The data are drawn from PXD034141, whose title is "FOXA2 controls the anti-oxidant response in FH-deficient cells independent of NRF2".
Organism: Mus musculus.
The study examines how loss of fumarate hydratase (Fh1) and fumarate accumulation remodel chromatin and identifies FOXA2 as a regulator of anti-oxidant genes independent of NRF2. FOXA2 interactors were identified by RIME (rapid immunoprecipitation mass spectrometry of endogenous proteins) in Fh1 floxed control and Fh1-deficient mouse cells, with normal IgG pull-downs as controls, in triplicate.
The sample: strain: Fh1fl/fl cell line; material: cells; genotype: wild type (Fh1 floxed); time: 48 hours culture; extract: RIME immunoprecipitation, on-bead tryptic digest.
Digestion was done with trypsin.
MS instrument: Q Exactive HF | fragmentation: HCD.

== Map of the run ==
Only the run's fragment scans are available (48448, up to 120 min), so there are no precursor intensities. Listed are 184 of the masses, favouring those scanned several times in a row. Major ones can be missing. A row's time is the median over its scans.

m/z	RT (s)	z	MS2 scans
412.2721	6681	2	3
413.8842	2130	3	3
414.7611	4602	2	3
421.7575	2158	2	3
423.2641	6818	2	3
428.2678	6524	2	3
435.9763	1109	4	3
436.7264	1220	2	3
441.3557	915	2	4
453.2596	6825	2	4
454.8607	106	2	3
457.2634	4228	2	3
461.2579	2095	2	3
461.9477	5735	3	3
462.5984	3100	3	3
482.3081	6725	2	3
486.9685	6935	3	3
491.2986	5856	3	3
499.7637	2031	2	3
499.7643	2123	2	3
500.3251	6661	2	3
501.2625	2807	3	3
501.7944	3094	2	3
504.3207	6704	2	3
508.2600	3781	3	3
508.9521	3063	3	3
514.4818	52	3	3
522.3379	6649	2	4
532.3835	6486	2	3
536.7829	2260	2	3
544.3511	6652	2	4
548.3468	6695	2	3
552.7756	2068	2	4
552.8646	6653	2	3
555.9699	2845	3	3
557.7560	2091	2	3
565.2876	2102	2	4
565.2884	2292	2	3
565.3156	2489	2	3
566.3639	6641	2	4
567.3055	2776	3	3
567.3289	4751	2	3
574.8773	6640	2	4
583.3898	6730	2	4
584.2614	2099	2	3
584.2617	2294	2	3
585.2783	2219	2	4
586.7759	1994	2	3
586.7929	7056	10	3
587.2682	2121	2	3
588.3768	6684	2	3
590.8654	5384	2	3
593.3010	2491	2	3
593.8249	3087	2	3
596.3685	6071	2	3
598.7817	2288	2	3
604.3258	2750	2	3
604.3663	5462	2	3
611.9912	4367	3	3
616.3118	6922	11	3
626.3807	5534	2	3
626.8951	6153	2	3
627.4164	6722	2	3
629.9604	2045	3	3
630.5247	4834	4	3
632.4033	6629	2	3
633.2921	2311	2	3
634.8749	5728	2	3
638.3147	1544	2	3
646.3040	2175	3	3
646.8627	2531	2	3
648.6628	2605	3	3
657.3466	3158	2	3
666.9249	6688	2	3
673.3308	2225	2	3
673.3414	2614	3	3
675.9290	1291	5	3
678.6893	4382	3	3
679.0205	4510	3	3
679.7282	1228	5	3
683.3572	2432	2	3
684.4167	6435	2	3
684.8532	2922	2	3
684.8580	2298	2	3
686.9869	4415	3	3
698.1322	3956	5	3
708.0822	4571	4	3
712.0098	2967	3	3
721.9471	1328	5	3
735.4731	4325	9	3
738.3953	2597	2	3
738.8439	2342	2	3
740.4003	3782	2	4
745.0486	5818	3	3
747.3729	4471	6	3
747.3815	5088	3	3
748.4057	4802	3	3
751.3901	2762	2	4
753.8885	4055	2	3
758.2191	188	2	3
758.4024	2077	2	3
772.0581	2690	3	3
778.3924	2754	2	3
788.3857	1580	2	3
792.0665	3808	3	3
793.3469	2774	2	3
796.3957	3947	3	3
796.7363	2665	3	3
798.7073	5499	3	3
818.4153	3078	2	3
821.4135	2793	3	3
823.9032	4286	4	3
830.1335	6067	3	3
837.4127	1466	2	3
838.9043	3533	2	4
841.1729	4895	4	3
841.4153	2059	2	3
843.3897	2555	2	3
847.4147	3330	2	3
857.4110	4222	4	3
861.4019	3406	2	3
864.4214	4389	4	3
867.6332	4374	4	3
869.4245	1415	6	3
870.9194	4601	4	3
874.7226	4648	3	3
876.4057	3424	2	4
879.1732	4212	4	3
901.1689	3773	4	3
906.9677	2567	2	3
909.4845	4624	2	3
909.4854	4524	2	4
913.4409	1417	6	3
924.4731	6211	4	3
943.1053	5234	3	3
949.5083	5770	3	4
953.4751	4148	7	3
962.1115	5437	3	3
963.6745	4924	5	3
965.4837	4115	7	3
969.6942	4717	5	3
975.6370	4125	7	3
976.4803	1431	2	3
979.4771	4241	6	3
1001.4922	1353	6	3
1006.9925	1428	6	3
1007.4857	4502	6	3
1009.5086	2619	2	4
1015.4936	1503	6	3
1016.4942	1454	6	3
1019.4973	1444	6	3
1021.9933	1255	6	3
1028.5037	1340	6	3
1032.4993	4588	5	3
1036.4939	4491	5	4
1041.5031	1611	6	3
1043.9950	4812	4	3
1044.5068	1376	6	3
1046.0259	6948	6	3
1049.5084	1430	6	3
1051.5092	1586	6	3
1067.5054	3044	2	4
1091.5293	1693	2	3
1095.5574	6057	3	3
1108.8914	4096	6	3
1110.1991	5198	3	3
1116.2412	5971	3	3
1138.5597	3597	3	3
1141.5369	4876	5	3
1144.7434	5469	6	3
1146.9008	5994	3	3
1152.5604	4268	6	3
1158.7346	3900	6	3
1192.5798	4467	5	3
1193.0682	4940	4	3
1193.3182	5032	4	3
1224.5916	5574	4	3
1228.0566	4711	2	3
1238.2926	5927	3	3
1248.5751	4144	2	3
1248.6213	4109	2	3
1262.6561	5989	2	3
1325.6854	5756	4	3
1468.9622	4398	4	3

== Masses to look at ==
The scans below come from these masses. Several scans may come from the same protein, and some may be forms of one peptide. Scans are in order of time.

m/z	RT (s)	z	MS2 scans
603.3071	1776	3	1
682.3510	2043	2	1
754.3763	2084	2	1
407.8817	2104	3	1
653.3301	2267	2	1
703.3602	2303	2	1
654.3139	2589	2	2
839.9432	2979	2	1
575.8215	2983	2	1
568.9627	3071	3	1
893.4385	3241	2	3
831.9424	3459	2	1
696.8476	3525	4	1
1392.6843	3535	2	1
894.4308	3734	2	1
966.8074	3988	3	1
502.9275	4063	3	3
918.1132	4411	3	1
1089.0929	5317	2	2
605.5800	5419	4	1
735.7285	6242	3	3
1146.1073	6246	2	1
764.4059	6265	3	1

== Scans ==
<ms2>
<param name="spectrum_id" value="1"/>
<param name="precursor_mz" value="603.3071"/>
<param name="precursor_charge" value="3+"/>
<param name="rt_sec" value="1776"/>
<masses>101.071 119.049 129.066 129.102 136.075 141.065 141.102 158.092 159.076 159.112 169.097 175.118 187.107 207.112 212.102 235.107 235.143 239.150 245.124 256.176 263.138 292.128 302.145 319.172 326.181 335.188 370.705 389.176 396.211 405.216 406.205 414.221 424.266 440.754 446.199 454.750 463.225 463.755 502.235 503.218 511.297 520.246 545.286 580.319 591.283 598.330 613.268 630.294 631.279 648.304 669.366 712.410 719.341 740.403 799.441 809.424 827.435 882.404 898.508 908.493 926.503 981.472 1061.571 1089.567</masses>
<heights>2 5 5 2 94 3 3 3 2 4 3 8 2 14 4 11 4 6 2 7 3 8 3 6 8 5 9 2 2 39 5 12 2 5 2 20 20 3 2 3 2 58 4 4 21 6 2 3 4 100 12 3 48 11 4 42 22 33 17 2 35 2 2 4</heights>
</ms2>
Annotated peaks: internal-AG-CO = 101.07, internal-AG = 129.07, immonium Y = 136.08, internal-AS-H2O = 141.07, internal-PA-CO = 141.10, y1-NH3+ = 158.09, internal-AS = 159.08, internal-SV-CO = 159.11, internal-PA = 169.10, y1+ = 175.12, internal-SV = 187.11, internal-YA-CO = 207.11, internal-YA = 235.11, internal-VY-CO = 235.14, b2-NH3+ = 239.15, y2-NH3+ = 245.12, b2+ = 256.18, internal-VY = 263.14, internal-YAG = 292.13, y3-NH3+ = 302.15, y3+ = 319.17, b7-H2O++ = 326.18, b7++ = 335.19, b8++ = 370.71, y4-NH3+ = 389.18, b9-H2O++ = 405.22, y4+ = 406.21, b9++ = 414.22, b4+ = 424.27, y5-NH3+ = 446.20, b10-H2O++ = 454.75, y5+ = 463.23, b10++ = 463.76, y6-H2O+ = 502.24, y6-NH3+ = 503.22, b5+ = 511.30, y6+ = 520.25, b11++ = 545.29, b6-H2O+ = 580.32, y7+ = 591.28, b6+ = 598.33, y8-H2O+ = 630.29, y8-NH3+ = 631.28, y8+ = 648.30, b7+ = 669.37, a8+ = 712.41, y9+ = 719.34, b8+ = 740.40, a9+ = 799.44, b9-H2O+ = 809.42, b9+ = 827.44, y10+ = 882.40, a10+ = 898.51, b10-H2O+ = 908.49, b10+ = 926.50, y11+ = 981.47, a11+ = 1061.57, b11+ = 1089.57
Likeliest peptide: VRPASSAASVYAGAGGSGSR (near certain)
Source protein: Keratin, type I cytoskeletal 18 (Krt18, P05784) (or a close relative)

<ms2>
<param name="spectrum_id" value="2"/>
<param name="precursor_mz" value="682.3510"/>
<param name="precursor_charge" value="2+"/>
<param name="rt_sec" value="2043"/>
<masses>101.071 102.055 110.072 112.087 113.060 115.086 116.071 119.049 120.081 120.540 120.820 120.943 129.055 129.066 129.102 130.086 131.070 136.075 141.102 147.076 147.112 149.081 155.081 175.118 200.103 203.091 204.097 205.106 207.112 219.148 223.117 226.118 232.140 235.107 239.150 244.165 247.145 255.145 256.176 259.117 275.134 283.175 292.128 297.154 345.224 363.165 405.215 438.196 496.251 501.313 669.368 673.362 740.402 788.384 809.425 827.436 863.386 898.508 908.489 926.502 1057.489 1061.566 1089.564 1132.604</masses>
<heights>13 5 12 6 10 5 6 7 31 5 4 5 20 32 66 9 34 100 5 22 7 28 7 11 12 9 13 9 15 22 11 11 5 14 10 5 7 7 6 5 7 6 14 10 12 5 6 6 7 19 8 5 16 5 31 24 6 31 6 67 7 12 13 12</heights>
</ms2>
Compared with scan 1, the neutral mass is about 444.21 Da lighter. Shared peaks include that scan's b2+, b7+, b8+, b9+, b10+ and b11+. Moved by the same mass: scan 1's y7+ to 147.08 (y2+ here), y8+ to 204.10 (y3+ here), y9+ to 275.13 (y4+ here), y10+ to 438.20 (y5+ here).
Annotated peaks: immonium R-NH3 = 112.09, y2-H2O+ = 129.07, immonium Y = 136.08, y2+ = 147.08, internal-AGA = 200.10, y3+ = 204.10, b2-NH3+ = 239.15, b2+ = 256.18, y4+ = 275.13, internal-YAG = 292.13, internal-YAGA = 363.17, b9-H2O++ = 405.22, y5+ = 438.20, b7+ = 669.37, b8+ = 740.40, b9-H2O+ = 809.43, b9+ = 827.44, a10+ = 898.51, b10-H2O+ = 908.49, b10+ = 926.50, a11+ = 1061.57, b11+ = 1089.56
Likeliest peptide: VRPASSAASVYAGAG (near certain)
Source protein: Keratin, type I cytoskeletal 18 (Krt18, P05784) (or a close relative)

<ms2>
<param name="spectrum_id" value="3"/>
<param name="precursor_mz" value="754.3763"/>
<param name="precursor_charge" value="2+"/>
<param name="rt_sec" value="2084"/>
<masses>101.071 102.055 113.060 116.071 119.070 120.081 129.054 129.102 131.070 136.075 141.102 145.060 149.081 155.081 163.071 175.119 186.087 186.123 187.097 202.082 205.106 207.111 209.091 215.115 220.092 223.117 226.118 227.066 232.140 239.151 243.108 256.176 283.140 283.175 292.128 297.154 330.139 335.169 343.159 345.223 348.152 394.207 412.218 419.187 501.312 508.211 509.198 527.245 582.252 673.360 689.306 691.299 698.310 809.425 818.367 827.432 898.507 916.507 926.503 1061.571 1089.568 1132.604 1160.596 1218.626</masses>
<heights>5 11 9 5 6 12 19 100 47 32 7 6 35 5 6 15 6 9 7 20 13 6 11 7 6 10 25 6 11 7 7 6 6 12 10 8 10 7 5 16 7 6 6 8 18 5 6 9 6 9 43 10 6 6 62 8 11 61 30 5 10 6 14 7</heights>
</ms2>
Compared with scan 2, this peptide measures about 144.05 Da heavier. Shared peaks include that scan's b2+, b9+, b10+ and b11+. Shifted by that mass: scan 2's y3+ to 348.15 (y5+ here), y4+ to 419.19 (y6+ here), y5+ to 582.25 (y7+ here).
Annotated peaks: immonium Y = 136.08, y2-H2O+ = 145.06, y2+ = 163.07, internal-GAG = 186.09, y3-H2O+ = 202.08, y3+ = 220.09, b2-NH3+ = 239.15, internal-GAGG = 243.11, b2+ = 256.18, internal-YAG = 292.13, y5-H2O+ = 330.14, internal-PASS = 343.16, y5+ = 348.15, y6+ = 419.19, y7+ = 582.25, b9-H2O+ = 809.43, b9+ = 827.43, a10+ = 898.51, b10+ = 926.50, a11+ = 1061.57, b11+ = 1089.57, a12+ = 1132.60, b12+ = 1160.60
Likeliest peptide: VRPASSAASVYAGAGGS (very likely)
Source protein: Keratin, type I cytoskeletal 18 (Krt18, P05784) (or a close relative)

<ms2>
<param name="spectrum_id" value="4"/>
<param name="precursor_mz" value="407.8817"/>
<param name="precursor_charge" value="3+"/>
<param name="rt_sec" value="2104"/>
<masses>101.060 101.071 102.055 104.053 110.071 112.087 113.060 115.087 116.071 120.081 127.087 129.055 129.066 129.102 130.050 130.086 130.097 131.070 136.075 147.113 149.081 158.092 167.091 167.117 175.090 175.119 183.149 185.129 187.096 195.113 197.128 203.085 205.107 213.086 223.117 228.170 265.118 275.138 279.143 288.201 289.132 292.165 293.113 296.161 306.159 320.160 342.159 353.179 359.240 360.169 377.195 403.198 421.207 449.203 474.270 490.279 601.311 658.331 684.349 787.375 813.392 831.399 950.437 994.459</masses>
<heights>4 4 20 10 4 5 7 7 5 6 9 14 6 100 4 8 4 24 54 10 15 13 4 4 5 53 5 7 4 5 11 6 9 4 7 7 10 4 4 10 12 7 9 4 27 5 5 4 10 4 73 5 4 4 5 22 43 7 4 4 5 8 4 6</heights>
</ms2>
Annotated peaks: immonium E = 102.06, immonium M = 104.05, immonium R-NH3 = 112.09, immonium Y = 136.08, y1-NH3+ = 158.09, internal-AM-CO = 175.09, y1+ = 175.12, internal-LA = 185.13, internal-AM = 203.09, internal-TE[-18.0106] = 213.09, b2+ = 228.17, internal-YE-CO = 265.12, y2-NH3+ = 289.13, internal-KY = 292.17, internal-YE = 293.11, internal-E[-18.0106]LA = 296.16, y2+ = 306.16, y3-NH3+ = 360.17, y3+ = 377.20, internal-KYE-H2O = 403.20, internal-KYE = 421.21, y4+ = 490.28, y5+ = 601.31, y6-H2O+ = 684.35, y7-H2O+ = 813.39, y7+ = 831.40, y8+ = 994.46
Likeliest peptide: VKYETE[-18.0106]LAMR (likely); alternatively VKYET[-18.0106]ELAMR (long shot)
Source protein: Keratin, type I cytoskeletal 18 (Krt18, P05784) (or a close relative)

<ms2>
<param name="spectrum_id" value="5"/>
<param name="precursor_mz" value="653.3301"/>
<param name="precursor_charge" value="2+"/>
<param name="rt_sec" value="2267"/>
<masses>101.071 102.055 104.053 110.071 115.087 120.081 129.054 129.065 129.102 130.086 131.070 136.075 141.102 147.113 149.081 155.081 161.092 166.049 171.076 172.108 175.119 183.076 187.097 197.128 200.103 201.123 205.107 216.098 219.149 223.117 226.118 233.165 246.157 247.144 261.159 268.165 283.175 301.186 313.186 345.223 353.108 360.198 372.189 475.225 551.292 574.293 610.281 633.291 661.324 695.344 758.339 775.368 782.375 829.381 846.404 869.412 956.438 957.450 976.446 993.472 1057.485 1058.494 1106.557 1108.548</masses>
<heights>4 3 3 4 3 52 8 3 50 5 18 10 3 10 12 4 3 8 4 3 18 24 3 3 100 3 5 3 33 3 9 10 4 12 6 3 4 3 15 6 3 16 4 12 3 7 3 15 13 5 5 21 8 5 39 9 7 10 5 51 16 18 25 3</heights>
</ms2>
Annotated peaks: immonium Q = 101.07, immonium F = 120.08, a2+ = 172.11, y1+ = 175.12, b2-NH3+ = 183.08, b2+ = 200.10, internal-IF-CO = 233.17, y2+ = 246.16, internal-IF = 261.16, b3+ = 313.19, y3+ = 360.20, internal-ANSV = 372.19, y4+ = 475.23, y5+ = 574.29, y6+ = 661.32, y7-NH3+ = 758.34, y7+ = 775.37, y8-NH3+ = 829.38, y8+ = 846.40, y9-NH3+ = 976.45, y9+ = 993.47, y10+ = 1106.56
Likeliest peptide: AQIFANSVDNAR (near certain)
Source protein: Keratin, type I cytoskeletal 18 (Krt18, P05784) (or a close relative)

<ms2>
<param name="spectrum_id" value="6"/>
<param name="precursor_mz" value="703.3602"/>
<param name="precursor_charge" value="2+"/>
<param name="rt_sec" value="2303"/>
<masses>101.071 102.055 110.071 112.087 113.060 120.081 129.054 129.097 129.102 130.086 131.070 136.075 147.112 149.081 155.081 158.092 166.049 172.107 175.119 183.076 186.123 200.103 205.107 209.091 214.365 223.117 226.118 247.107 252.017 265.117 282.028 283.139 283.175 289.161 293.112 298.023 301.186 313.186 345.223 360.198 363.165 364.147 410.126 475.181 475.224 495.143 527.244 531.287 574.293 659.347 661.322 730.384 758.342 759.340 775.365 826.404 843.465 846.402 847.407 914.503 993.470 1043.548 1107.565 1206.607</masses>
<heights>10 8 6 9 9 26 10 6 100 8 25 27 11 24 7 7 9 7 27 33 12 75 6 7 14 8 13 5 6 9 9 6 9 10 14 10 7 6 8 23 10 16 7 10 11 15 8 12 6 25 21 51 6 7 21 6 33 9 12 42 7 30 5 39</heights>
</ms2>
Annotated peaks: immonium Q = 101.07, immonium E = 102.06, immonium R-NH3 = 112.09, immonium Y = 136.08, y1-NH3+ = 158.09, a2+ = 172.11, y1+ = 175.12, b2-NH3+ = 183.08, b2+ = 200.10, internal-YE-CO = 265.12, y2+ = 289.16, internal-YE = 293.11, internal-LAQ = 313.19, b3+ = 363.17, internal-YEA = 364.15, b4-NH3+ = 475.18, y3+ = 531.29, y4+ = 659.35, y5+ = 730.38, y6+ = 843.47, y7+ = 914.50, y8+ = 1043.55, y9+ = 1206.61
Likeliest peptide: AQYEALAQK[+114.0429]NR (very likely)
Source protein: Keratin, type I cytoskeletal 18 (Krt18, P05784) (or a close relative)

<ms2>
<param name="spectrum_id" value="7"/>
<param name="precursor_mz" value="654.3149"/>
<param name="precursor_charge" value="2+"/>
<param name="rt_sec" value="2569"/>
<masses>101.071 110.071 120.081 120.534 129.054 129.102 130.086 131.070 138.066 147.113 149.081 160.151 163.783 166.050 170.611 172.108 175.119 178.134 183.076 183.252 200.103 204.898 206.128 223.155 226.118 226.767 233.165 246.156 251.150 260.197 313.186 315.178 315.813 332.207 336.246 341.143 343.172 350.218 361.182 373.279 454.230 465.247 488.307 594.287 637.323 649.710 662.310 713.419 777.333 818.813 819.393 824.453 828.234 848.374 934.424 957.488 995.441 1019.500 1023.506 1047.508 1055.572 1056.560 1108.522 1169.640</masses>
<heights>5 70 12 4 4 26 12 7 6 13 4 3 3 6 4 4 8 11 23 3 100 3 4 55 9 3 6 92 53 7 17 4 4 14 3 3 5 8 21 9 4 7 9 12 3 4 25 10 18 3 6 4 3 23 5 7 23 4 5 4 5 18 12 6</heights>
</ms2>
Relative to scan 5, the neutral mass is about 1.97 Da heavier. The peaks in common include scan 5's b2+, b3+, y1+ and y2+. Moved by the same mass: scan 5's y7+ to 777.33, y8+ to 848.37, y9+ to 995.44, y10+ to 1108.52.
Annotated peaks: immonium Q = 101.07, immonium F = 120.08, a2+ = 172.11, y1+ = 175.12, b2-NH3+ = 183.08, b2+ = 200.10, y2+ = 246.16, b3+ = 313.19, y3-H2O+ = 343.17, y3+ = 361.18, y6+ = 662.31, y7+ = 777.33, y8+ = 848.37, y9+ = 995.44, y10+ = 1108.52
Likeliest peptide: AQIFAN[+0.9840]SVDN[+0.9840]AR (near certain)
Source protein: Keratin, type I cytoskeletal 18 (Krt18, P05784) (or a close relative)

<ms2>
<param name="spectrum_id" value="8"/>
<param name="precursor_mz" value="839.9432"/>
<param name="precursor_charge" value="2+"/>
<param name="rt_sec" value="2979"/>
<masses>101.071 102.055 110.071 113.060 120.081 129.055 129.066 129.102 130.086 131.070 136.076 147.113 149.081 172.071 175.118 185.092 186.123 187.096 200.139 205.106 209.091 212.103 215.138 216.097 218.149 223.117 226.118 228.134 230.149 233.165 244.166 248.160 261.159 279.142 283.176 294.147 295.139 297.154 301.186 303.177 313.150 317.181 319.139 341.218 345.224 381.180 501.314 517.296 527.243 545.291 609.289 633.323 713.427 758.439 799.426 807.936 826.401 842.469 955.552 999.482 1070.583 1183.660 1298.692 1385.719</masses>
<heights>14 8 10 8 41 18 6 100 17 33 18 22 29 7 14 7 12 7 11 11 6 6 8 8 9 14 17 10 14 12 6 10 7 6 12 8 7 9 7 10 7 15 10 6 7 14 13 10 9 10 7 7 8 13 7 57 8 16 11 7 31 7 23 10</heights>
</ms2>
Annotated peaks: immonium Q = 101.07, immonium E = 102.06, y1-H2O+ = 129.10, y1-NH3+ = 130.09, y1+ = 147.11, y2-CH4SO+ = 230.15, y2+ = 294.15, y3-CH4SO+ = 317.18, y3+ = 381.18, y5-CH4SO+ = 545.29, y5+ = 609.29, b6+ = 713.43, p-CH4SO++ = 807.94, b7+ = 842.47, b8+ = 955.55, b9+ = 1070.58, b10+ = 1183.66, b11+ = 1298.69, b12+ = 1385.72
Likeliest peptide: RTLQTLEIDLDSM[+15.9949]K (very likely)
Source protein: Keratin, type I cytoskeletal 18 (Krt18, P05784) (or a close relative)

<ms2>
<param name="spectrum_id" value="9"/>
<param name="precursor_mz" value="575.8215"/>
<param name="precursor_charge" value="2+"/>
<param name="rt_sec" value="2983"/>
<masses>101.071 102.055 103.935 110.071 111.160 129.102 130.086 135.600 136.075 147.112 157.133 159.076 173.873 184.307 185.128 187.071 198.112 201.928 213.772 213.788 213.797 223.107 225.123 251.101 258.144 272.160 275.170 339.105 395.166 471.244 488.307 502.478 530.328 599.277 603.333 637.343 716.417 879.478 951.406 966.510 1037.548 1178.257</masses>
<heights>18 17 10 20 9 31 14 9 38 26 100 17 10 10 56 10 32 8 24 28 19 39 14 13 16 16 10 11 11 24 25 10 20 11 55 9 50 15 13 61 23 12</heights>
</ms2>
Annotated peaks: y1-H2O+ = 129.10, y1-NH3+ = 130.09, immonium Y = 136.08, y1+ = 147.11, a2+ = 157.13, internal-AS = 159.08, b2+ = 185.13, internal-SY-CO = 223.11, internal-SY = 251.10, b3+ = 272.16, internal-LDK[+114.0317] = 471.24, y3+ = 488.31, y4+ = 603.33, y5+ = 716.42, y6+ = 879.48, y7+ = 966.51, y8+ = 1037.55
Likeliest peptide: LASYLDK[+114.0317]VK (very likely)
Source protein: Keratin, type I cytoskeletal 18 (Krt18, P05784) (or a close relative)

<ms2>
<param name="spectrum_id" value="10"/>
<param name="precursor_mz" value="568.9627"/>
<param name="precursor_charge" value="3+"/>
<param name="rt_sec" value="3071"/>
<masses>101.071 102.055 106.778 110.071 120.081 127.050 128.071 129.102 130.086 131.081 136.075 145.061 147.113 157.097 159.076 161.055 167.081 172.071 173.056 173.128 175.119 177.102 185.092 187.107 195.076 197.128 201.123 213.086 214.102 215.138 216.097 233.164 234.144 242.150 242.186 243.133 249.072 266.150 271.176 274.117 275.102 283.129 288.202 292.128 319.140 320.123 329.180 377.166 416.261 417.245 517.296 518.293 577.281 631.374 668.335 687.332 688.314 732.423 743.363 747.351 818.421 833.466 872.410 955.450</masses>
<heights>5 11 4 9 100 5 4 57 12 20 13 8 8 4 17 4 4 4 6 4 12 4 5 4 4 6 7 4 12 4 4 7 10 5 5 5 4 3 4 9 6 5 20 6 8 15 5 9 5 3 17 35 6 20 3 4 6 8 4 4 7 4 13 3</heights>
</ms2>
Annotated peaks: immonium E = 102.06, a2+ = 131.08, b2+ = 159.08, y1+ = 175.12, y2-NH3+ = 271.18, y2+ = 288.20, y3+ = 417.25, y4+ = 518.29, y5+ = 631.37, y6+ = 732.42, b7+ = 743.36, y7+ = 833.47, b8+ = 872.41, b9-H2O+ = 955.45
Likeliest peptide: SAEIRDAETTLTELR (near certain)
Source protein: Keratin, type I cytoskeletal 18 (Krt18, P05784) (or a close relative)

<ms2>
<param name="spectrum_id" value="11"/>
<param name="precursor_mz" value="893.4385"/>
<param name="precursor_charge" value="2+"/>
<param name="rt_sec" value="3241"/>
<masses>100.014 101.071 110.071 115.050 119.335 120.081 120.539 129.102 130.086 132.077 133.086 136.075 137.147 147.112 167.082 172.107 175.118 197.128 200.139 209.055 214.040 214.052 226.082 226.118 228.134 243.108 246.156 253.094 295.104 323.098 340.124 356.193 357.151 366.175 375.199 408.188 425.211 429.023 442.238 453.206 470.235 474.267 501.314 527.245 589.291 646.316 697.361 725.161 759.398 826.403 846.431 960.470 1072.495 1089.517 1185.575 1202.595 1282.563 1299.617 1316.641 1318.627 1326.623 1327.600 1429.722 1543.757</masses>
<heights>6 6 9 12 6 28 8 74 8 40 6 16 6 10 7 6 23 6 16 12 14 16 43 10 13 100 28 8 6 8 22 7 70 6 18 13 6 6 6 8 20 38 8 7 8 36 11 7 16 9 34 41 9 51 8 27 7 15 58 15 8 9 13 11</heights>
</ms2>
Annotated peaks: immonium Q = 101.07, y1+ = 175.12, internal-NI-CO = 200.14, b2-NH3+ = 226.08, internal-NI = 228.13, b2+ = 243.11, y2+ = 246.16, b3-NH3+ = 340.12, internal-QNI = 356.19, b3+ = 357.15, y3+ = 375.20, a4+ = 442.24, b4-NH3+ = 453.21, b4+ = 470.24, y4+ = 474.27, y5+ = 589.29, y6+ = 646.32, b6+ = 697.36, y7+ = 759.40, b7+ = 826.40, y8+ = 846.43, y9+ = 960.47, y10-NH3+ = 1072.50, y10+ = 1089.52, y11-NH3+ = 1185.58, y11+ = 1202.60, y12-NH3+ = 1299.62, y12+ = 1316.64, y13+ = 1429.72, y14+ = 1543.76
Likeliest peptide: NQNINLENSLGDVEAR (near certain)
Source protein: Keratin, type I cytoskeletal 18 (Krt18, P05784) (or a close relative)

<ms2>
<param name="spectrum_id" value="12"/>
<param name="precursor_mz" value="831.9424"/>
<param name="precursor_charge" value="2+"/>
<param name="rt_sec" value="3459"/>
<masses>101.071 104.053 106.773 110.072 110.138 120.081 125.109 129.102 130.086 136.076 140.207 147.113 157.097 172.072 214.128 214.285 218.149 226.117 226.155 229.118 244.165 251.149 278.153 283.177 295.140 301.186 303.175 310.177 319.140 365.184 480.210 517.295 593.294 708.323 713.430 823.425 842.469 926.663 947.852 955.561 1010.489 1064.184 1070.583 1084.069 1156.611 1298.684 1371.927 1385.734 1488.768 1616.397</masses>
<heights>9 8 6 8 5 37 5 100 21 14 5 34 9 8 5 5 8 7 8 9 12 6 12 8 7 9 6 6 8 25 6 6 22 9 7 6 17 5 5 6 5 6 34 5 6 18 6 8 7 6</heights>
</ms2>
Compared with scan 8, this peptide measures about 16.00 Da lighter. Shared peaks include that scan's b6+, b7+, b8+, b9+, b11+, b12+ and y1+. Moved by the same mass: scan 8's y2+ to 278.15, y3+ to 365.18, y5+ to 593.29.
Annotated peaks: immonium Q = 101.07, immonium M = 104.05, y1-H2O+ = 129.10, y1-NH3+ = 130.09, y1+ = 147.11, y2+ = 278.15, y3+ = 365.18, y4+ = 480.21, y5+ = 593.29, y6+ = 708.32, b6+ = 713.43, p-NH3++ = 823.43, b7+ = 842.47, b8+ = 955.56, b9+ = 1070.58, b11+ = 1298.68, b12+ = 1385.73, y13-H2O+ = 1488.77
Likeliest peptide: RTLQTLEIDLDSMK (near certain)
Source protein: Keratin, type I cytoskeletal 18 (Krt18, P05784) (or a close relative)

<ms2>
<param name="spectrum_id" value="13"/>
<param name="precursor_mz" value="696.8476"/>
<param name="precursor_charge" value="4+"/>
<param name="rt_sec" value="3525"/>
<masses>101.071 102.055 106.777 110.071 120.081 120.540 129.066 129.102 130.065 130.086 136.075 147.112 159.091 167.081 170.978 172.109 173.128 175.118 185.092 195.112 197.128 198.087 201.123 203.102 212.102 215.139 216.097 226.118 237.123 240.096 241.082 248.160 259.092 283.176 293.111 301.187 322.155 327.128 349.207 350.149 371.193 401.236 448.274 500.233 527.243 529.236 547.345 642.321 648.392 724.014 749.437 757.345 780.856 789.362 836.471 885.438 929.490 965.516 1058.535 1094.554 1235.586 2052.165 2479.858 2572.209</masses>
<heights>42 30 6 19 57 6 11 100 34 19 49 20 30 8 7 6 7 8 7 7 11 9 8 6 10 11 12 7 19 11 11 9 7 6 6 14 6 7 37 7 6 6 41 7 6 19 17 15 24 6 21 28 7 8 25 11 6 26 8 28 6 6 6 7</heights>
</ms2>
Annotated peaks: immonium Q = 101.07, immonium E = 102.06, y1-H2O+ = 129.10, y1-NH3+ = 130.09, immonium Y = 136.08, y1+ = 147.11, immonium W = 159.09, internal-TV-CO = 173.13, internal-TT-H2O = 185.09, internal-SQ-H2O = 198.09, internal-TV = 201.12, internal-TT = 203.10, internal-SQ = 216.10, internal-EE-H2O = 241.08, y2+ = 248.16, internal-EE = 259.09, internal-YW-CO = 322.16, y3+ = 349.21, internal-YW = 350.15, internal-QIE = 371.19, internal-TTVV = 401.24, y4+ = 448.27, internal-QIEE = 500.23, b4+ = 529.24, y5+ = 547.35, b5+ = 642.32, y6+ = 648.39, y7+ = 749.44, b6+ = 757.35, b12-NH3++ = 780.86, b12++ = 789.36, y8+ = 836.47, b7+ = 885.44, y9+ = 965.52, y10+ = 1094.55
Likeliest peptide: NREELDKYWSQQIEESTTVVTTK (near certain)
Source protein: Keratin, type I cytoskeletal 18 (Krt18, P05784) (or a close relative)

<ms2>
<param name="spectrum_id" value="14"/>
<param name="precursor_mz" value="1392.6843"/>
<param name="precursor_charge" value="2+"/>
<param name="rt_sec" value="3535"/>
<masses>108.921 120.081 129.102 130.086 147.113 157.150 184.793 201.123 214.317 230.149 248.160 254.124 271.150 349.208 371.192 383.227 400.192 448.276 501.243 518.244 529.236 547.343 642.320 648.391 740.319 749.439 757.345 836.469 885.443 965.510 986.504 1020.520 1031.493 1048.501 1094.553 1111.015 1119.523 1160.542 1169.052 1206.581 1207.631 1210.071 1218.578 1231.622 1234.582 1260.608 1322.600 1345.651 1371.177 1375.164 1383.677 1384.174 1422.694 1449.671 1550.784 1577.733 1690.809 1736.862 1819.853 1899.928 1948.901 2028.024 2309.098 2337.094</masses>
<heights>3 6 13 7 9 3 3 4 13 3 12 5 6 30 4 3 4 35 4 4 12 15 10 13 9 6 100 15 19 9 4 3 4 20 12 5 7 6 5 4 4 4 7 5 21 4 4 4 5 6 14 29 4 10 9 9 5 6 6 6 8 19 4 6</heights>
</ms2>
The same neutral mass as scan 13, in a different charge state and at about the same time. Recurring here: that scan's y3+, y4+, y5+, y6+, y7+, y8+, y9+ and y10+.
Annotated peaks: y1-H2O+ = 129.10, y1-NH3+ = 130.09, y1+ = 147.11, internal-TV = 201.12, y2-H2O+ = 230.15, y2+ = 248.16, b2-NH3+ = 254.12, b2+ = 271.15, y3+ = 349.21, internal-QIE = 371.19, b3+ = 400.19, y4+ = 448.28, a4+ = 501.24, b4+ = 529.24, y5+ = 547.34, b5+ = 642.32, y6+ = 648.39, b6-NH3+ = 740.32, y7+ = 749.44, b6+ = 757.35, y8+ = 836.47, b7+ = 885.44, y9+ = 965.51, b8+ = 1048.50, y10+ = 1094.55, b18-NH3++ = 1111.02, b18++ = 1119.52, b19-NH3++ = 1160.54, b19++ = 1169.05, a9+ = 1206.58, y11+ = 1207.63, b20-NH3++ = 1210.07, b20++ = 1218.58, b9+ = 1234.58, b21-NH3++ = 1260.61, p-H2O++ = 1383.68, p-NH3++ = 1384.17, b11+ = 1449.67, y14+ = 1550.78, b12+ = 1577.73, b13+ = 1690.81, y15+ = 1736.86, b14+ = 1819.85, y16+ = 1899.93, b15+ = 1948.90, y17+ = 2028.02, a19+ = 2309.10, b19+ = 2337.09
Likeliest peptide: NREELDKYWSQQIEESTTVVTTK (near certain)
Source protein: Keratin, type I cytoskeletal 18 (Krt18, P05784) (or a close relative)

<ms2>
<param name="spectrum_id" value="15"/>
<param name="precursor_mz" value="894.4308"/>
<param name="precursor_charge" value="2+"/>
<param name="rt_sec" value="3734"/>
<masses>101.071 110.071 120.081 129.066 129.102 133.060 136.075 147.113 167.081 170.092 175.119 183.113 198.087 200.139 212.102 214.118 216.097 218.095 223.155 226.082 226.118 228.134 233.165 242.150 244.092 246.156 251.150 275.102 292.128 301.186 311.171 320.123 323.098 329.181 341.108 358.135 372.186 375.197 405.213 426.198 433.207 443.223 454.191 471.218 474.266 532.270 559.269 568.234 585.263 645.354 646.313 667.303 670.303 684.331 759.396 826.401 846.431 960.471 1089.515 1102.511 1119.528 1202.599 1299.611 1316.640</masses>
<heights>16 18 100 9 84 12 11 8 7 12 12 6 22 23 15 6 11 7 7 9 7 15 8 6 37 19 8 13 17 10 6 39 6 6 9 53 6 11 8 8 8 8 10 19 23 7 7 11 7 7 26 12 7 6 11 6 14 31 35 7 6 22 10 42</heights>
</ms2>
Annotated peaks: immonium Q = 101.07, y1+ = 175.12, internal-NI-CO = 200.14, a2+ = 216.10, b2-H2O+ = 226.08, internal-NI = 228.13, b2+ = 244.09, y2+ = 246.16, b3-NH3+ = 341.11, b3+ = 358.14, internal-NSLG = 372.19, y3+ = 375.20, a4+ = 443.22, b4-NH3+ = 454.19, b4+ = 471.22, y4+ = 474.27, b5-NH3+ = 568.23, b5+ = 585.26, y6+ = 646.31, y7+ = 759.40, y8+ = 846.43, y9+ = 960.47, y10+ = 1089.52, y11+ = 1202.60, y12-NH3+ = 1299.61, y12+ = 1316.64
Likeliest peptide: N[+0.9840]QNINLENSLGDVEAR picked at isotope +1 (very likely)
Source protein: Keratin, type I cytoskeletal 18 (Krt18, P05784) (or a close relative)

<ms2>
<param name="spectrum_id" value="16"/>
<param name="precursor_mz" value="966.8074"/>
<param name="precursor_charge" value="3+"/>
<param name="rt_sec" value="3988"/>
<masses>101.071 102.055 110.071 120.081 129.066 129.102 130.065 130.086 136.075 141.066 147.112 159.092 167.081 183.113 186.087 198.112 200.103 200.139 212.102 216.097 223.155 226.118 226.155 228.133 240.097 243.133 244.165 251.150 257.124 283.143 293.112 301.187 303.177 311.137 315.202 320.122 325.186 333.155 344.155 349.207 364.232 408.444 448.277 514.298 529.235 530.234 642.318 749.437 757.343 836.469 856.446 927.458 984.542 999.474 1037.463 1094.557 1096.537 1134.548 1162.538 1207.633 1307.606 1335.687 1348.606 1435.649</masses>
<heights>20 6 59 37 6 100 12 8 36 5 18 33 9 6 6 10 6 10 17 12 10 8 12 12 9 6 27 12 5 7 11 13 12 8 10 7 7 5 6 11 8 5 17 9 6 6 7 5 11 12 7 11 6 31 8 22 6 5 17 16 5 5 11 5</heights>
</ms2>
Relative to scan 13, this peptide measures about 114.04 Da heavier. The peaks in common include that scan's b5+, b6+, y1+, y3+, y4+, y7+, y8+ and y10+. Shifted by that mass: scan 13's b7+ to 999.47.
Annotated peaks: immonium Q = 101.07, immonium E = 102.06, y1-H2O+ = 129.10, y1-NH3+ = 130.09, immonium Y = 136.08, y1+ = 147.11, immonium W = 159.09, internal-SQQ = 344.16, y3+ = 349.21, y4+ = 448.28, b4+ = 529.24, internal-WSQQ = 530.23, b5+ = 642.32, y7+ = 749.44, b6+ = 757.34, y8+ = 836.47, b7+ = 999.47, y10+ = 1094.56, a8+ = 1134.55, b8+ = 1162.54, y11+ = 1207.63, y12+ = 1335.69, b9+ = 1348.61, b10+ = 1435.65
Likeliest peptide: NREELDK[+114.0429]YWSQQIEESTTVVTTK (very likely)
Source protein: Keratin, type I cytoskeletal 18 (Krt18, P05784) (or a close relative)

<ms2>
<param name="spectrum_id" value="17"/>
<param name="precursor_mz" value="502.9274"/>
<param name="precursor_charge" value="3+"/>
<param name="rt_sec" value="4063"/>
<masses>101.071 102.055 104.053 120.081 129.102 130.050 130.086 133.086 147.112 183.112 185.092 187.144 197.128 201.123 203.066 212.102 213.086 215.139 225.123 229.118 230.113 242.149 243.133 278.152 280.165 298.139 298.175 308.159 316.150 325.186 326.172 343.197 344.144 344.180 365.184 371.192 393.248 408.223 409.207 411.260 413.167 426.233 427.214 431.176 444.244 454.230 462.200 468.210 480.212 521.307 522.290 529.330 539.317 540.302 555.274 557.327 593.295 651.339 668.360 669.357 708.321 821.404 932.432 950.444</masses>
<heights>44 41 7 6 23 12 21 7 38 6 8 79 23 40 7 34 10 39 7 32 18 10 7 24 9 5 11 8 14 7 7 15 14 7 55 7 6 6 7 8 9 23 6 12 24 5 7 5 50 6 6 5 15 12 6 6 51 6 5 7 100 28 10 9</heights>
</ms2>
Compared with scan 12, this peptide measures about 156.11 Da lighter. The peaks in common include scan 12's y1+, y2+, y3+, y4+, y5+ and y6+. Shifted by that mass: scan 12's b6+ to 557.33 (b5+ here).
Annotated peaks: immonium Q = 101.07, immonium E = 102.06, immonium M = 104.05, y1-H2O+ = 129.10, y1-NH3+ = 130.09, y1+ = 147.11, a2+ = 187.14, b2-H2O+ = 197.13, internal-ID-CO = 201.12, internal-DS = 203.07, internal-QT-H2O = 212.10, b2+ = 215.14, internal-LE-H2O = 225.12, internal-ID = 229.12, internal-QT = 230.11, internal-LQ = 242.15, internal-LE = 243.13, y2+ = 278.15, internal-LDS-H2O = 298.14, internal-LDS = 316.15, b3-H2O+ = 325.19, b3-NH3+ = 326.17, b3+ = 343.20, internal-DLD = 344.14, internal-TLE = 344.18, y3+ = 365.18, b4-H2O+ = 426.23, b4-NH3+ = 427.21, internal-DLDS = 431.18, b4+ = 444.24, y4-H2O+ = 462.20, y4+ = 480.21, a5+ = 529.33, b5-H2O+ = 539.32, b5-NH3+ = 540.30, b5+ = 557.33, y5+ = 593.30, b6-H2O+ = 668.36, y6+ = 708.32, y7+ = 821.40, y8-H2O+ = 932.43, y8+ = 950.44
Likeliest peptide: TLQTLEIDLDSMK (near certain)
Source protein: Keratin, type I cytoskeletal 18 (Krt18, P05784) (or a close relative)

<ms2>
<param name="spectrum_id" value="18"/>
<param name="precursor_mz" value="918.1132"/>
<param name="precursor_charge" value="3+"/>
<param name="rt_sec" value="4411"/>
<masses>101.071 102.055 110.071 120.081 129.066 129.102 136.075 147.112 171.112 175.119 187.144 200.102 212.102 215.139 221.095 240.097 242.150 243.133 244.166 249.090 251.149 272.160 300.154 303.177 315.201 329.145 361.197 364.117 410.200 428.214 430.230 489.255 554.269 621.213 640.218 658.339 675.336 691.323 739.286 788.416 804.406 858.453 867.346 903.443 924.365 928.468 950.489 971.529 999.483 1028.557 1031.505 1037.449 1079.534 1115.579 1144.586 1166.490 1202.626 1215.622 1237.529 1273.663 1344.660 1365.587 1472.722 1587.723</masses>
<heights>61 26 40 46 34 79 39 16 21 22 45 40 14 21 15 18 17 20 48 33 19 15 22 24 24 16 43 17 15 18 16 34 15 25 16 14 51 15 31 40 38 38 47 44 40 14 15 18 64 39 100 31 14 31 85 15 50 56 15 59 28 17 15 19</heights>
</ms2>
Annotated peaks: immonium Q = 101.07, immonium E = 102.06, immonium H = 110.07, y1-H2O+ = 129.10, y1+ = 147.11, y2+ = 244.17, internal-IAS = 272.16, internal-GLE = 300.15, y3+ = 315.20, internal-EAQ = 329.15, internal-QGLE = 428.21, y4+ = 430.23, b5+ = 640.22, y6+ = 658.34, b6+ = 739.29, y8+ = 858.45, b7+ = 867.35, b8+ = 924.37, y9+ = 971.53, y10+ = 1028.56, b9+ = 1037.45, b10+ = 1166.49, y12+ = 1202.63, b11+ = 1237.53, y13+ = 1273.66, b12+ = 1365.59
Likeliest peptide: N[+0.9840]HEEEVQGLEAQIASSGLTVEVDAPK picked at isotope +1 (very likely)
Source protein: Keratin, type I cytoskeletal 18 (Krt18, P05784) (or a close relative)

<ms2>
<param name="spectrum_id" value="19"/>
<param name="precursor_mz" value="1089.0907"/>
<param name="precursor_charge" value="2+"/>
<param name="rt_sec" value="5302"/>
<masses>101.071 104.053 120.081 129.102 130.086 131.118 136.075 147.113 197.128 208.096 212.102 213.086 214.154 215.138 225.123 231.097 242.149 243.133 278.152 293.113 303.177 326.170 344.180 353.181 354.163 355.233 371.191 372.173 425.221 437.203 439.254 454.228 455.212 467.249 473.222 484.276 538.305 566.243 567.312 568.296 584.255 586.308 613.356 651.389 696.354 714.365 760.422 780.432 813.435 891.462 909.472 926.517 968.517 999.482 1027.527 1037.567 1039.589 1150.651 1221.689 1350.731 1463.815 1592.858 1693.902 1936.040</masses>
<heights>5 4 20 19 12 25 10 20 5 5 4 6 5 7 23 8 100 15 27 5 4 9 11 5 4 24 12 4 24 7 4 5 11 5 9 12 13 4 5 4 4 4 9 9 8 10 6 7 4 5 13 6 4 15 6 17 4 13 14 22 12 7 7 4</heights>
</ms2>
Annotated peaks: immonium Q = 101.07, immonium M = 104.05, immonium F = 120.08, y1-H2O+ = 129.10, y1-NH3+ = 130.09, y1+ = 147.11, internal-ET-H2O = 213.09, a2+ = 214.15, internal-LE-CO = 215.14, b2-NH3+ = 225.12, internal-ET = 231.10, b2+ = 242.15, internal-LE = 243.13, y2+ = 278.15, internal-LET-H2O = 326.17, internal-LET = 344.18, internal-QLE-H2O = 353.18, internal-EIE-H2O = 354.16, b3+ = 355.23, internal-QLE = 371.19, internal-EIE = 372.17, y3+ = 425.22, b4-NH3+ = 467.25, internal-LETE = 473.22, b4+ = 484.28, y4+ = 538.31, b5-H2O+ = 567.31, b5-NH3+ = 568.30, y5+ = 651.39, b6-H2O+ = 696.35, b6+ = 714.37, y6+ = 780.43, y7-H2O+ = 891.46, y7+ = 909.47, y16++ = 968.52, b9+ = 1027.53, y8+ = 1037.57, y9+ = 1150.65, y10+ = 1221.69, y11+ = 1350.73, y12+ = 1463.82, y13+ = 1592.86, y14+ = 1693.90, y16+ = 1936.04
Likeliest peptide: LQLETEIEALKEELLFMK (near certain)
Source protein: Keratin, type I cytoskeletal 18 (Krt18, P05784) (or a close relative)

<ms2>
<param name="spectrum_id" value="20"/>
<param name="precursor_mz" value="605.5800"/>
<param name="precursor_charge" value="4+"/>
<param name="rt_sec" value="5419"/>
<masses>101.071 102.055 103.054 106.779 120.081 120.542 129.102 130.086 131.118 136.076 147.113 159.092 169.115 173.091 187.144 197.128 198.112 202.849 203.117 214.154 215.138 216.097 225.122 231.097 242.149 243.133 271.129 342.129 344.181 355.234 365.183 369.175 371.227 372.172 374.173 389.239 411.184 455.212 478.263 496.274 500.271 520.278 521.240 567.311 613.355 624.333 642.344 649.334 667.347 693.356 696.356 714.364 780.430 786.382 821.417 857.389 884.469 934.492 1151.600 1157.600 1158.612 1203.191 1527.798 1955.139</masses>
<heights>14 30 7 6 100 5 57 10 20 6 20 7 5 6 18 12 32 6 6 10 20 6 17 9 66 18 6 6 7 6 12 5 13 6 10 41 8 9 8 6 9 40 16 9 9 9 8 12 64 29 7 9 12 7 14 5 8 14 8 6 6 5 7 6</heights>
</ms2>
Compared with scan 19, the neutral mass is about 242.12 Da heavier. Recurring here: scan 19's b2+, b3+, b6+ and y1+. Moved by the same mass: scan 19's y2+ to 520.28 (y3+ here), y3+ to 667.35 (y4+ here), y4+ to 780.43 (y5+ here), y7+ to 1151.60 (y8+ here).
Annotated peaks: immonium Q = 101.07, immonium E = 102.06, immonium F = 120.08, y1-H2O+ = 129.10, y1-NH3+ = 130.09, y1+ = 147.11, a2+ = 214.15, internal-LE-CO = 215.14, b2-NH3+ = 225.12, internal-ET = 231.10, b2+ = 242.15, internal-LE = 243.13, internal-LET = 344.18, b3+ = 355.23, y2-H2O+ = 371.23, internal-EIE = 372.17, internal-MK[+114.0317] = 374.17, y2+ = 389.24, internal-LKEE = 500.27, y3+ = 520.28, internal-FMK[+114.0317] = 521.24, b5-H2O+ = 567.31, y4-H2O+ = 649.33, y4+ = 667.35, b6-H2O+ = 696.36, b6+ = 714.36, y5+ = 780.43, y8+ = 1151.60
Likeliest peptide: LQLETEIEALKEELLFMK[+114.0317]K (very likely)
Source protein: Keratin, type I cytoskeletal 18 (Krt18, P05784) (or a close relative)

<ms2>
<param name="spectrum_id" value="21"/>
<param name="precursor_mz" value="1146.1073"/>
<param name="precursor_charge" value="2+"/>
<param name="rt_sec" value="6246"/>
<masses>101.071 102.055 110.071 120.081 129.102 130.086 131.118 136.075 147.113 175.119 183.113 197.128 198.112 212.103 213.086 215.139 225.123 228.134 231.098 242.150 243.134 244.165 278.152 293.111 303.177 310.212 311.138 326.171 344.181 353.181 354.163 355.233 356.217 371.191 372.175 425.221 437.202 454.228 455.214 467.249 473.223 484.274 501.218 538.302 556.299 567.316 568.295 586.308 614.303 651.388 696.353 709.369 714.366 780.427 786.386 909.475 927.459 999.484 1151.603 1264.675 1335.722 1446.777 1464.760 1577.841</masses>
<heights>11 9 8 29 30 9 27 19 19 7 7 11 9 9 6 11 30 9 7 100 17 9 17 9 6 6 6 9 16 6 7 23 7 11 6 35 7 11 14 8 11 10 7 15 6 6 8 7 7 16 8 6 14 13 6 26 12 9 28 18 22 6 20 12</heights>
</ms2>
Compared with scan 19, this peptide measures about 114.03 Da heavier. The peaks in common include scan 19's b6+, y1+, y2+, y3+, y4+, y5+, y6+ and y7+. Shifted by that mass: scan 19's y8+ to 1151.60, y9+ to 1264.68, y10+ to 1335.72, y11+ to 1464.76, y12+ to 1577.84.
Annotated peaks: immonium Q = 101.07, immonium E = 102.06, immonium F = 120.08, y1-H2O+ = 129.10, y1-NH3+ = 130.09, y1+ = 147.11, internal-ET-H2O = 213.09, internal-LE-CO = 215.14, b2-NH3+ = 225.12, internal-ET = 231.10, b2+ = 242.15, internal-LE = 243.13, y2+ = 278.15, internal-LET-H2O = 326.17, internal-LET = 344.18, internal-QLE-H2O = 353.18, internal-K[+114.0317]E-H2O = 354.16, b3+ = 355.23, internal-LK[+114.0317] = 356.22, internal-QLE = 371.19, internal-K[+114.0317]E = 372.18, y3+ = 425.22, b4-NH3+ = 467.25, internal-LETE = 473.22, b4+ = 484.27, internal-K[+114.0317]EE = 501.22, y4+ = 538.30, internal-EALK[+114.0317] = 556.30, b5-H2O+ = 567.32, b5-NH3+ = 568.30, internal-LK[+114.0317]EE = 614.30, y5+ = 651.39, b6-H2O+ = 696.35, b6+ = 714.37, y6+ = 780.43, y7+ = 909.48, y8+ = 1151.60, y9+ = 1264.68, y10+ = 1335.72, y11+ = 1464.76, y12+ = 1577.84
Likeliest peptide: LQLETEIEALK[+114.0317]EELLFMK (very likely)
Source protein: Keratin, type I cytoskeletal 18 (Krt18, P05784) (or a close relative)

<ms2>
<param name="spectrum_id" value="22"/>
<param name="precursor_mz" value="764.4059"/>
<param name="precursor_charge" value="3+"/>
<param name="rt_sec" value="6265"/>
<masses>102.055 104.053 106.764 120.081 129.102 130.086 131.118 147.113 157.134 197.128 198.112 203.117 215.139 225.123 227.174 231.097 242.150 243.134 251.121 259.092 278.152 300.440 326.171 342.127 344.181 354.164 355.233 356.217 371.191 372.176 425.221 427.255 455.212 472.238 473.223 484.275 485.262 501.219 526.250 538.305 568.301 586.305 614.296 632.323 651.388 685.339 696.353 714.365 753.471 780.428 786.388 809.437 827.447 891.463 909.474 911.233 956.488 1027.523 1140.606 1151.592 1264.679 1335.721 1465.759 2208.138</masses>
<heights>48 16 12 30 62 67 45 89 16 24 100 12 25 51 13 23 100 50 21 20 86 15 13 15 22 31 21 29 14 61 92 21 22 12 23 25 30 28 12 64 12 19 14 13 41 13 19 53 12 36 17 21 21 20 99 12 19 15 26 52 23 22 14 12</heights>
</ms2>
The same neutral mass as scan 21, at another charge and at about the same time. Shared peaks include scan 21's y3+, y4+, y5+, y6+, y7+, y8+, y9+ and y10+.
Annotated peaks: immonium E = 102.06, immonium M = 104.05, immonium F = 120.08, y1-H2O+ = 129.10, y1-NH3+ = 130.09, y1+ = 147.11, internal-LE-CO = 215.14, b2-NH3+ = 225.12, internal-LL = 227.17, internal-ET = 231.10, b2+ = 242.15, internal-LE = 243.13, internal-EE = 259.09, y2+ = 278.15, internal-LET-H2O = 326.17, internal-LET = 344.18, internal-K[+114.0317]E-H2O = 354.16, b3+ = 355.23, internal-LK[+114.0317] = 356.22, internal-QLE = 371.19, internal-K[+114.0317]E = 372.18, y3+ = 425.22, internal-ALK[+114.0317] = 427.26, internal-QLET = 472.24, internal-LETE = 473.22, b4+ = 484.28, internal-LK[+114.0317]E = 485.26, internal-K[+114.0317]EE = 501.22, y4+ = 538.31, b5-NH3+ = 568.30, y5+ = 651.39, b6-H2O+ = 696.35, b6+ = 714.37, y6+ = 780.43, b7-H2O+ = 809.44, b7+ = 827.45, y7-H2O+ = 891.46, y7+ = 909.47, b8+ = 956.49, b9+ = 1027.52, b10+ = 1140.61, y8+ = 1151.59, y9+ = 1264.68, y10+ = 1335.72
Likeliest peptide: LQLETEIEALK[+114.0317]EELLFMK (very likely)
Source protein: Keratin, type I cytoskeletal 18 (Krt18, P05784) (or a close relative)

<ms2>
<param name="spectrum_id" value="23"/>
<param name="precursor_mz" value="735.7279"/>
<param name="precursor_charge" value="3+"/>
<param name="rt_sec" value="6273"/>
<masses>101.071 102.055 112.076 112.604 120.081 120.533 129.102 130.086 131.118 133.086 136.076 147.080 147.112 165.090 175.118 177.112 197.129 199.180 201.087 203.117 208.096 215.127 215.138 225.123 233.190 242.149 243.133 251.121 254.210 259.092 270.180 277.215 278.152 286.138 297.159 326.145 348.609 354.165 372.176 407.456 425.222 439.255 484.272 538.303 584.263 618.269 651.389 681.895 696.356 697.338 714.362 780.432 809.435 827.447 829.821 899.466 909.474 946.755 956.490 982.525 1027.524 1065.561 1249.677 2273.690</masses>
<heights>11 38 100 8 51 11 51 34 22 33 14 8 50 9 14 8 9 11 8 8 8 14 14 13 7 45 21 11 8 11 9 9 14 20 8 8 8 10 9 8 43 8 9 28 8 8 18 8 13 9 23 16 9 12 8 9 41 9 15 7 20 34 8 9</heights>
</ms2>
Relative to scan 19, the neutral mass is about 28.00 Da heavier. Recurring here: that scan's b9+, y1+, y2+, y3+, y4+, y5+, y6+ and y7+. Shifted by that mass, divided by the ion's charge: scan 19's y8+ to 1065.56, y10+ to 1249.68, y16++ to 982.53.
Annotated peaks: immonium Q = 101.07, immonium E = 102.06, immonium F = 120.08, y1-H2O+ = 129.10, y1-NH3+ = 130.09, y1+ = 147.11, internal-EA = 201.09, internal-LE-CO = 215.14, b2-NH3+ = 225.12, b2+ = 242.15, internal-LE = 243.13, internal-EE = 259.09, internal-LK[+27.9949] = 270.18, y2+ = 278.15, internal-K[+27.9949]E = 286.14, internal-EIE-H2O = 354.17, internal-EIE = 372.18, y3+ = 425.22, b4+ = 484.27, y4+ = 538.30, y5+ = 651.39, b6-H2O+ = 696.36, b6-NH3+ = 697.34, b6+ = 714.36, y6+ = 780.43, b7-H2O+ = 809.44, b7+ = 827.45, y7+ = 909.47, b8+ = 956.49, y16++ = 982.53, b9+ = 1027.52, y8+ = 1065.56, y10+ = 1249.68
Likeliest peptide: LQLETEIEALK[+27.9949]EELLFMK (very likely)
Source protein: Keratin, type I cytoskeletal 18 (Krt18, P05784) (or a close relative)

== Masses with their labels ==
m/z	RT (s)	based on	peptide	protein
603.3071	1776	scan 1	VRPASSAASVYAGAGGSGSR	Krt18 (or a close relative)
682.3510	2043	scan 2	VRPASSAASVYAGAG	Krt18 (or a close relative)
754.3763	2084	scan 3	VRPASSAASVYAGAGGS	Krt18 (or a close relative)
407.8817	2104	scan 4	VKYETE[-18.0106]LAMR (site uncertain)	Krt18 (or a close relative)
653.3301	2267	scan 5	AQIFANSVDNAR	Krt18 (or a close relative)
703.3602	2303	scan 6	AQYEALAQK[+114.0429]NR	Krt18 (or a close relative)
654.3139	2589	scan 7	AQIFAN[+0.9840]SVDN[+0.9840]AR	Krt18 (or a close relative)
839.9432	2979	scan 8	RTLQTLEIDLDSM[+15.9949]K	Krt18 (or a close relative)
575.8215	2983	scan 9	LASYLDK[+114.0317]VK	Krt18 (or a close relative)
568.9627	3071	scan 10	SAEIRDAETTLTELR	Krt18 (or a close relative)
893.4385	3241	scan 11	NQNINLENSLGDVEAR	Krt18 (or a close relative)
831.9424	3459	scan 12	RTLQTLEIDLDSMK	Krt18 (or a close relative)
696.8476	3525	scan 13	NREELDKYWSQQIEESTTVVTTK	Krt18 (or a close relative)
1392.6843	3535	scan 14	NREELDKYWSQQIEESTTVVTTK	Krt18 (or a close relative)
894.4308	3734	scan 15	N[+0.9840]QNINLENSLGDVEAR picked at isotope +1	Krt18 (or a close relative)
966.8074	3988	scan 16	NREELDK[+114.0429]YWSQQIEESTTVVTTK	Krt18 (or a close relative)
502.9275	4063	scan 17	TLQTLEIDLDSMK	Krt18 (or a close relative)
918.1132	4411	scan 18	N[+0.9840]HEEEVQGLEAQIASSGLTVEVDAPK picked at isotope +1	Krt18 (or a close relative)
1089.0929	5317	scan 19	LQLETEIEALKEELLFMK	Krt18 (or a close relative)
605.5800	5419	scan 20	LQLETEIEALKEELLFMK[+114.0317]K	Krt18 (or a close relative)
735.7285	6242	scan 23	LQLETEIEALK[+27.9949]EELLFMK	Krt18 (or a close relative)
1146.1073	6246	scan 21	LQLETEIEALK[+114.0317]EELLFMK	Krt18 (or a close relative)
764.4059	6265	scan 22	LQLETEIEALK[+114.0317]EELLFMK	Krt18 (or a close relative)

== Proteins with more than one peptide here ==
- Scans 1, 2, 3, 4, 5, 6, 7, 8, 9, 10, 11, 12, 13, 14, 15, 16, 17, 18, 19, 20, 21, 22 and 23: 15 peptides of Keratin, type I cytoskeletal 18 (Krt18, P05784). These scans cover residues 27-46, 83-91, 131-142, 159-168, 190-234 and 247-323 of its 423 residues.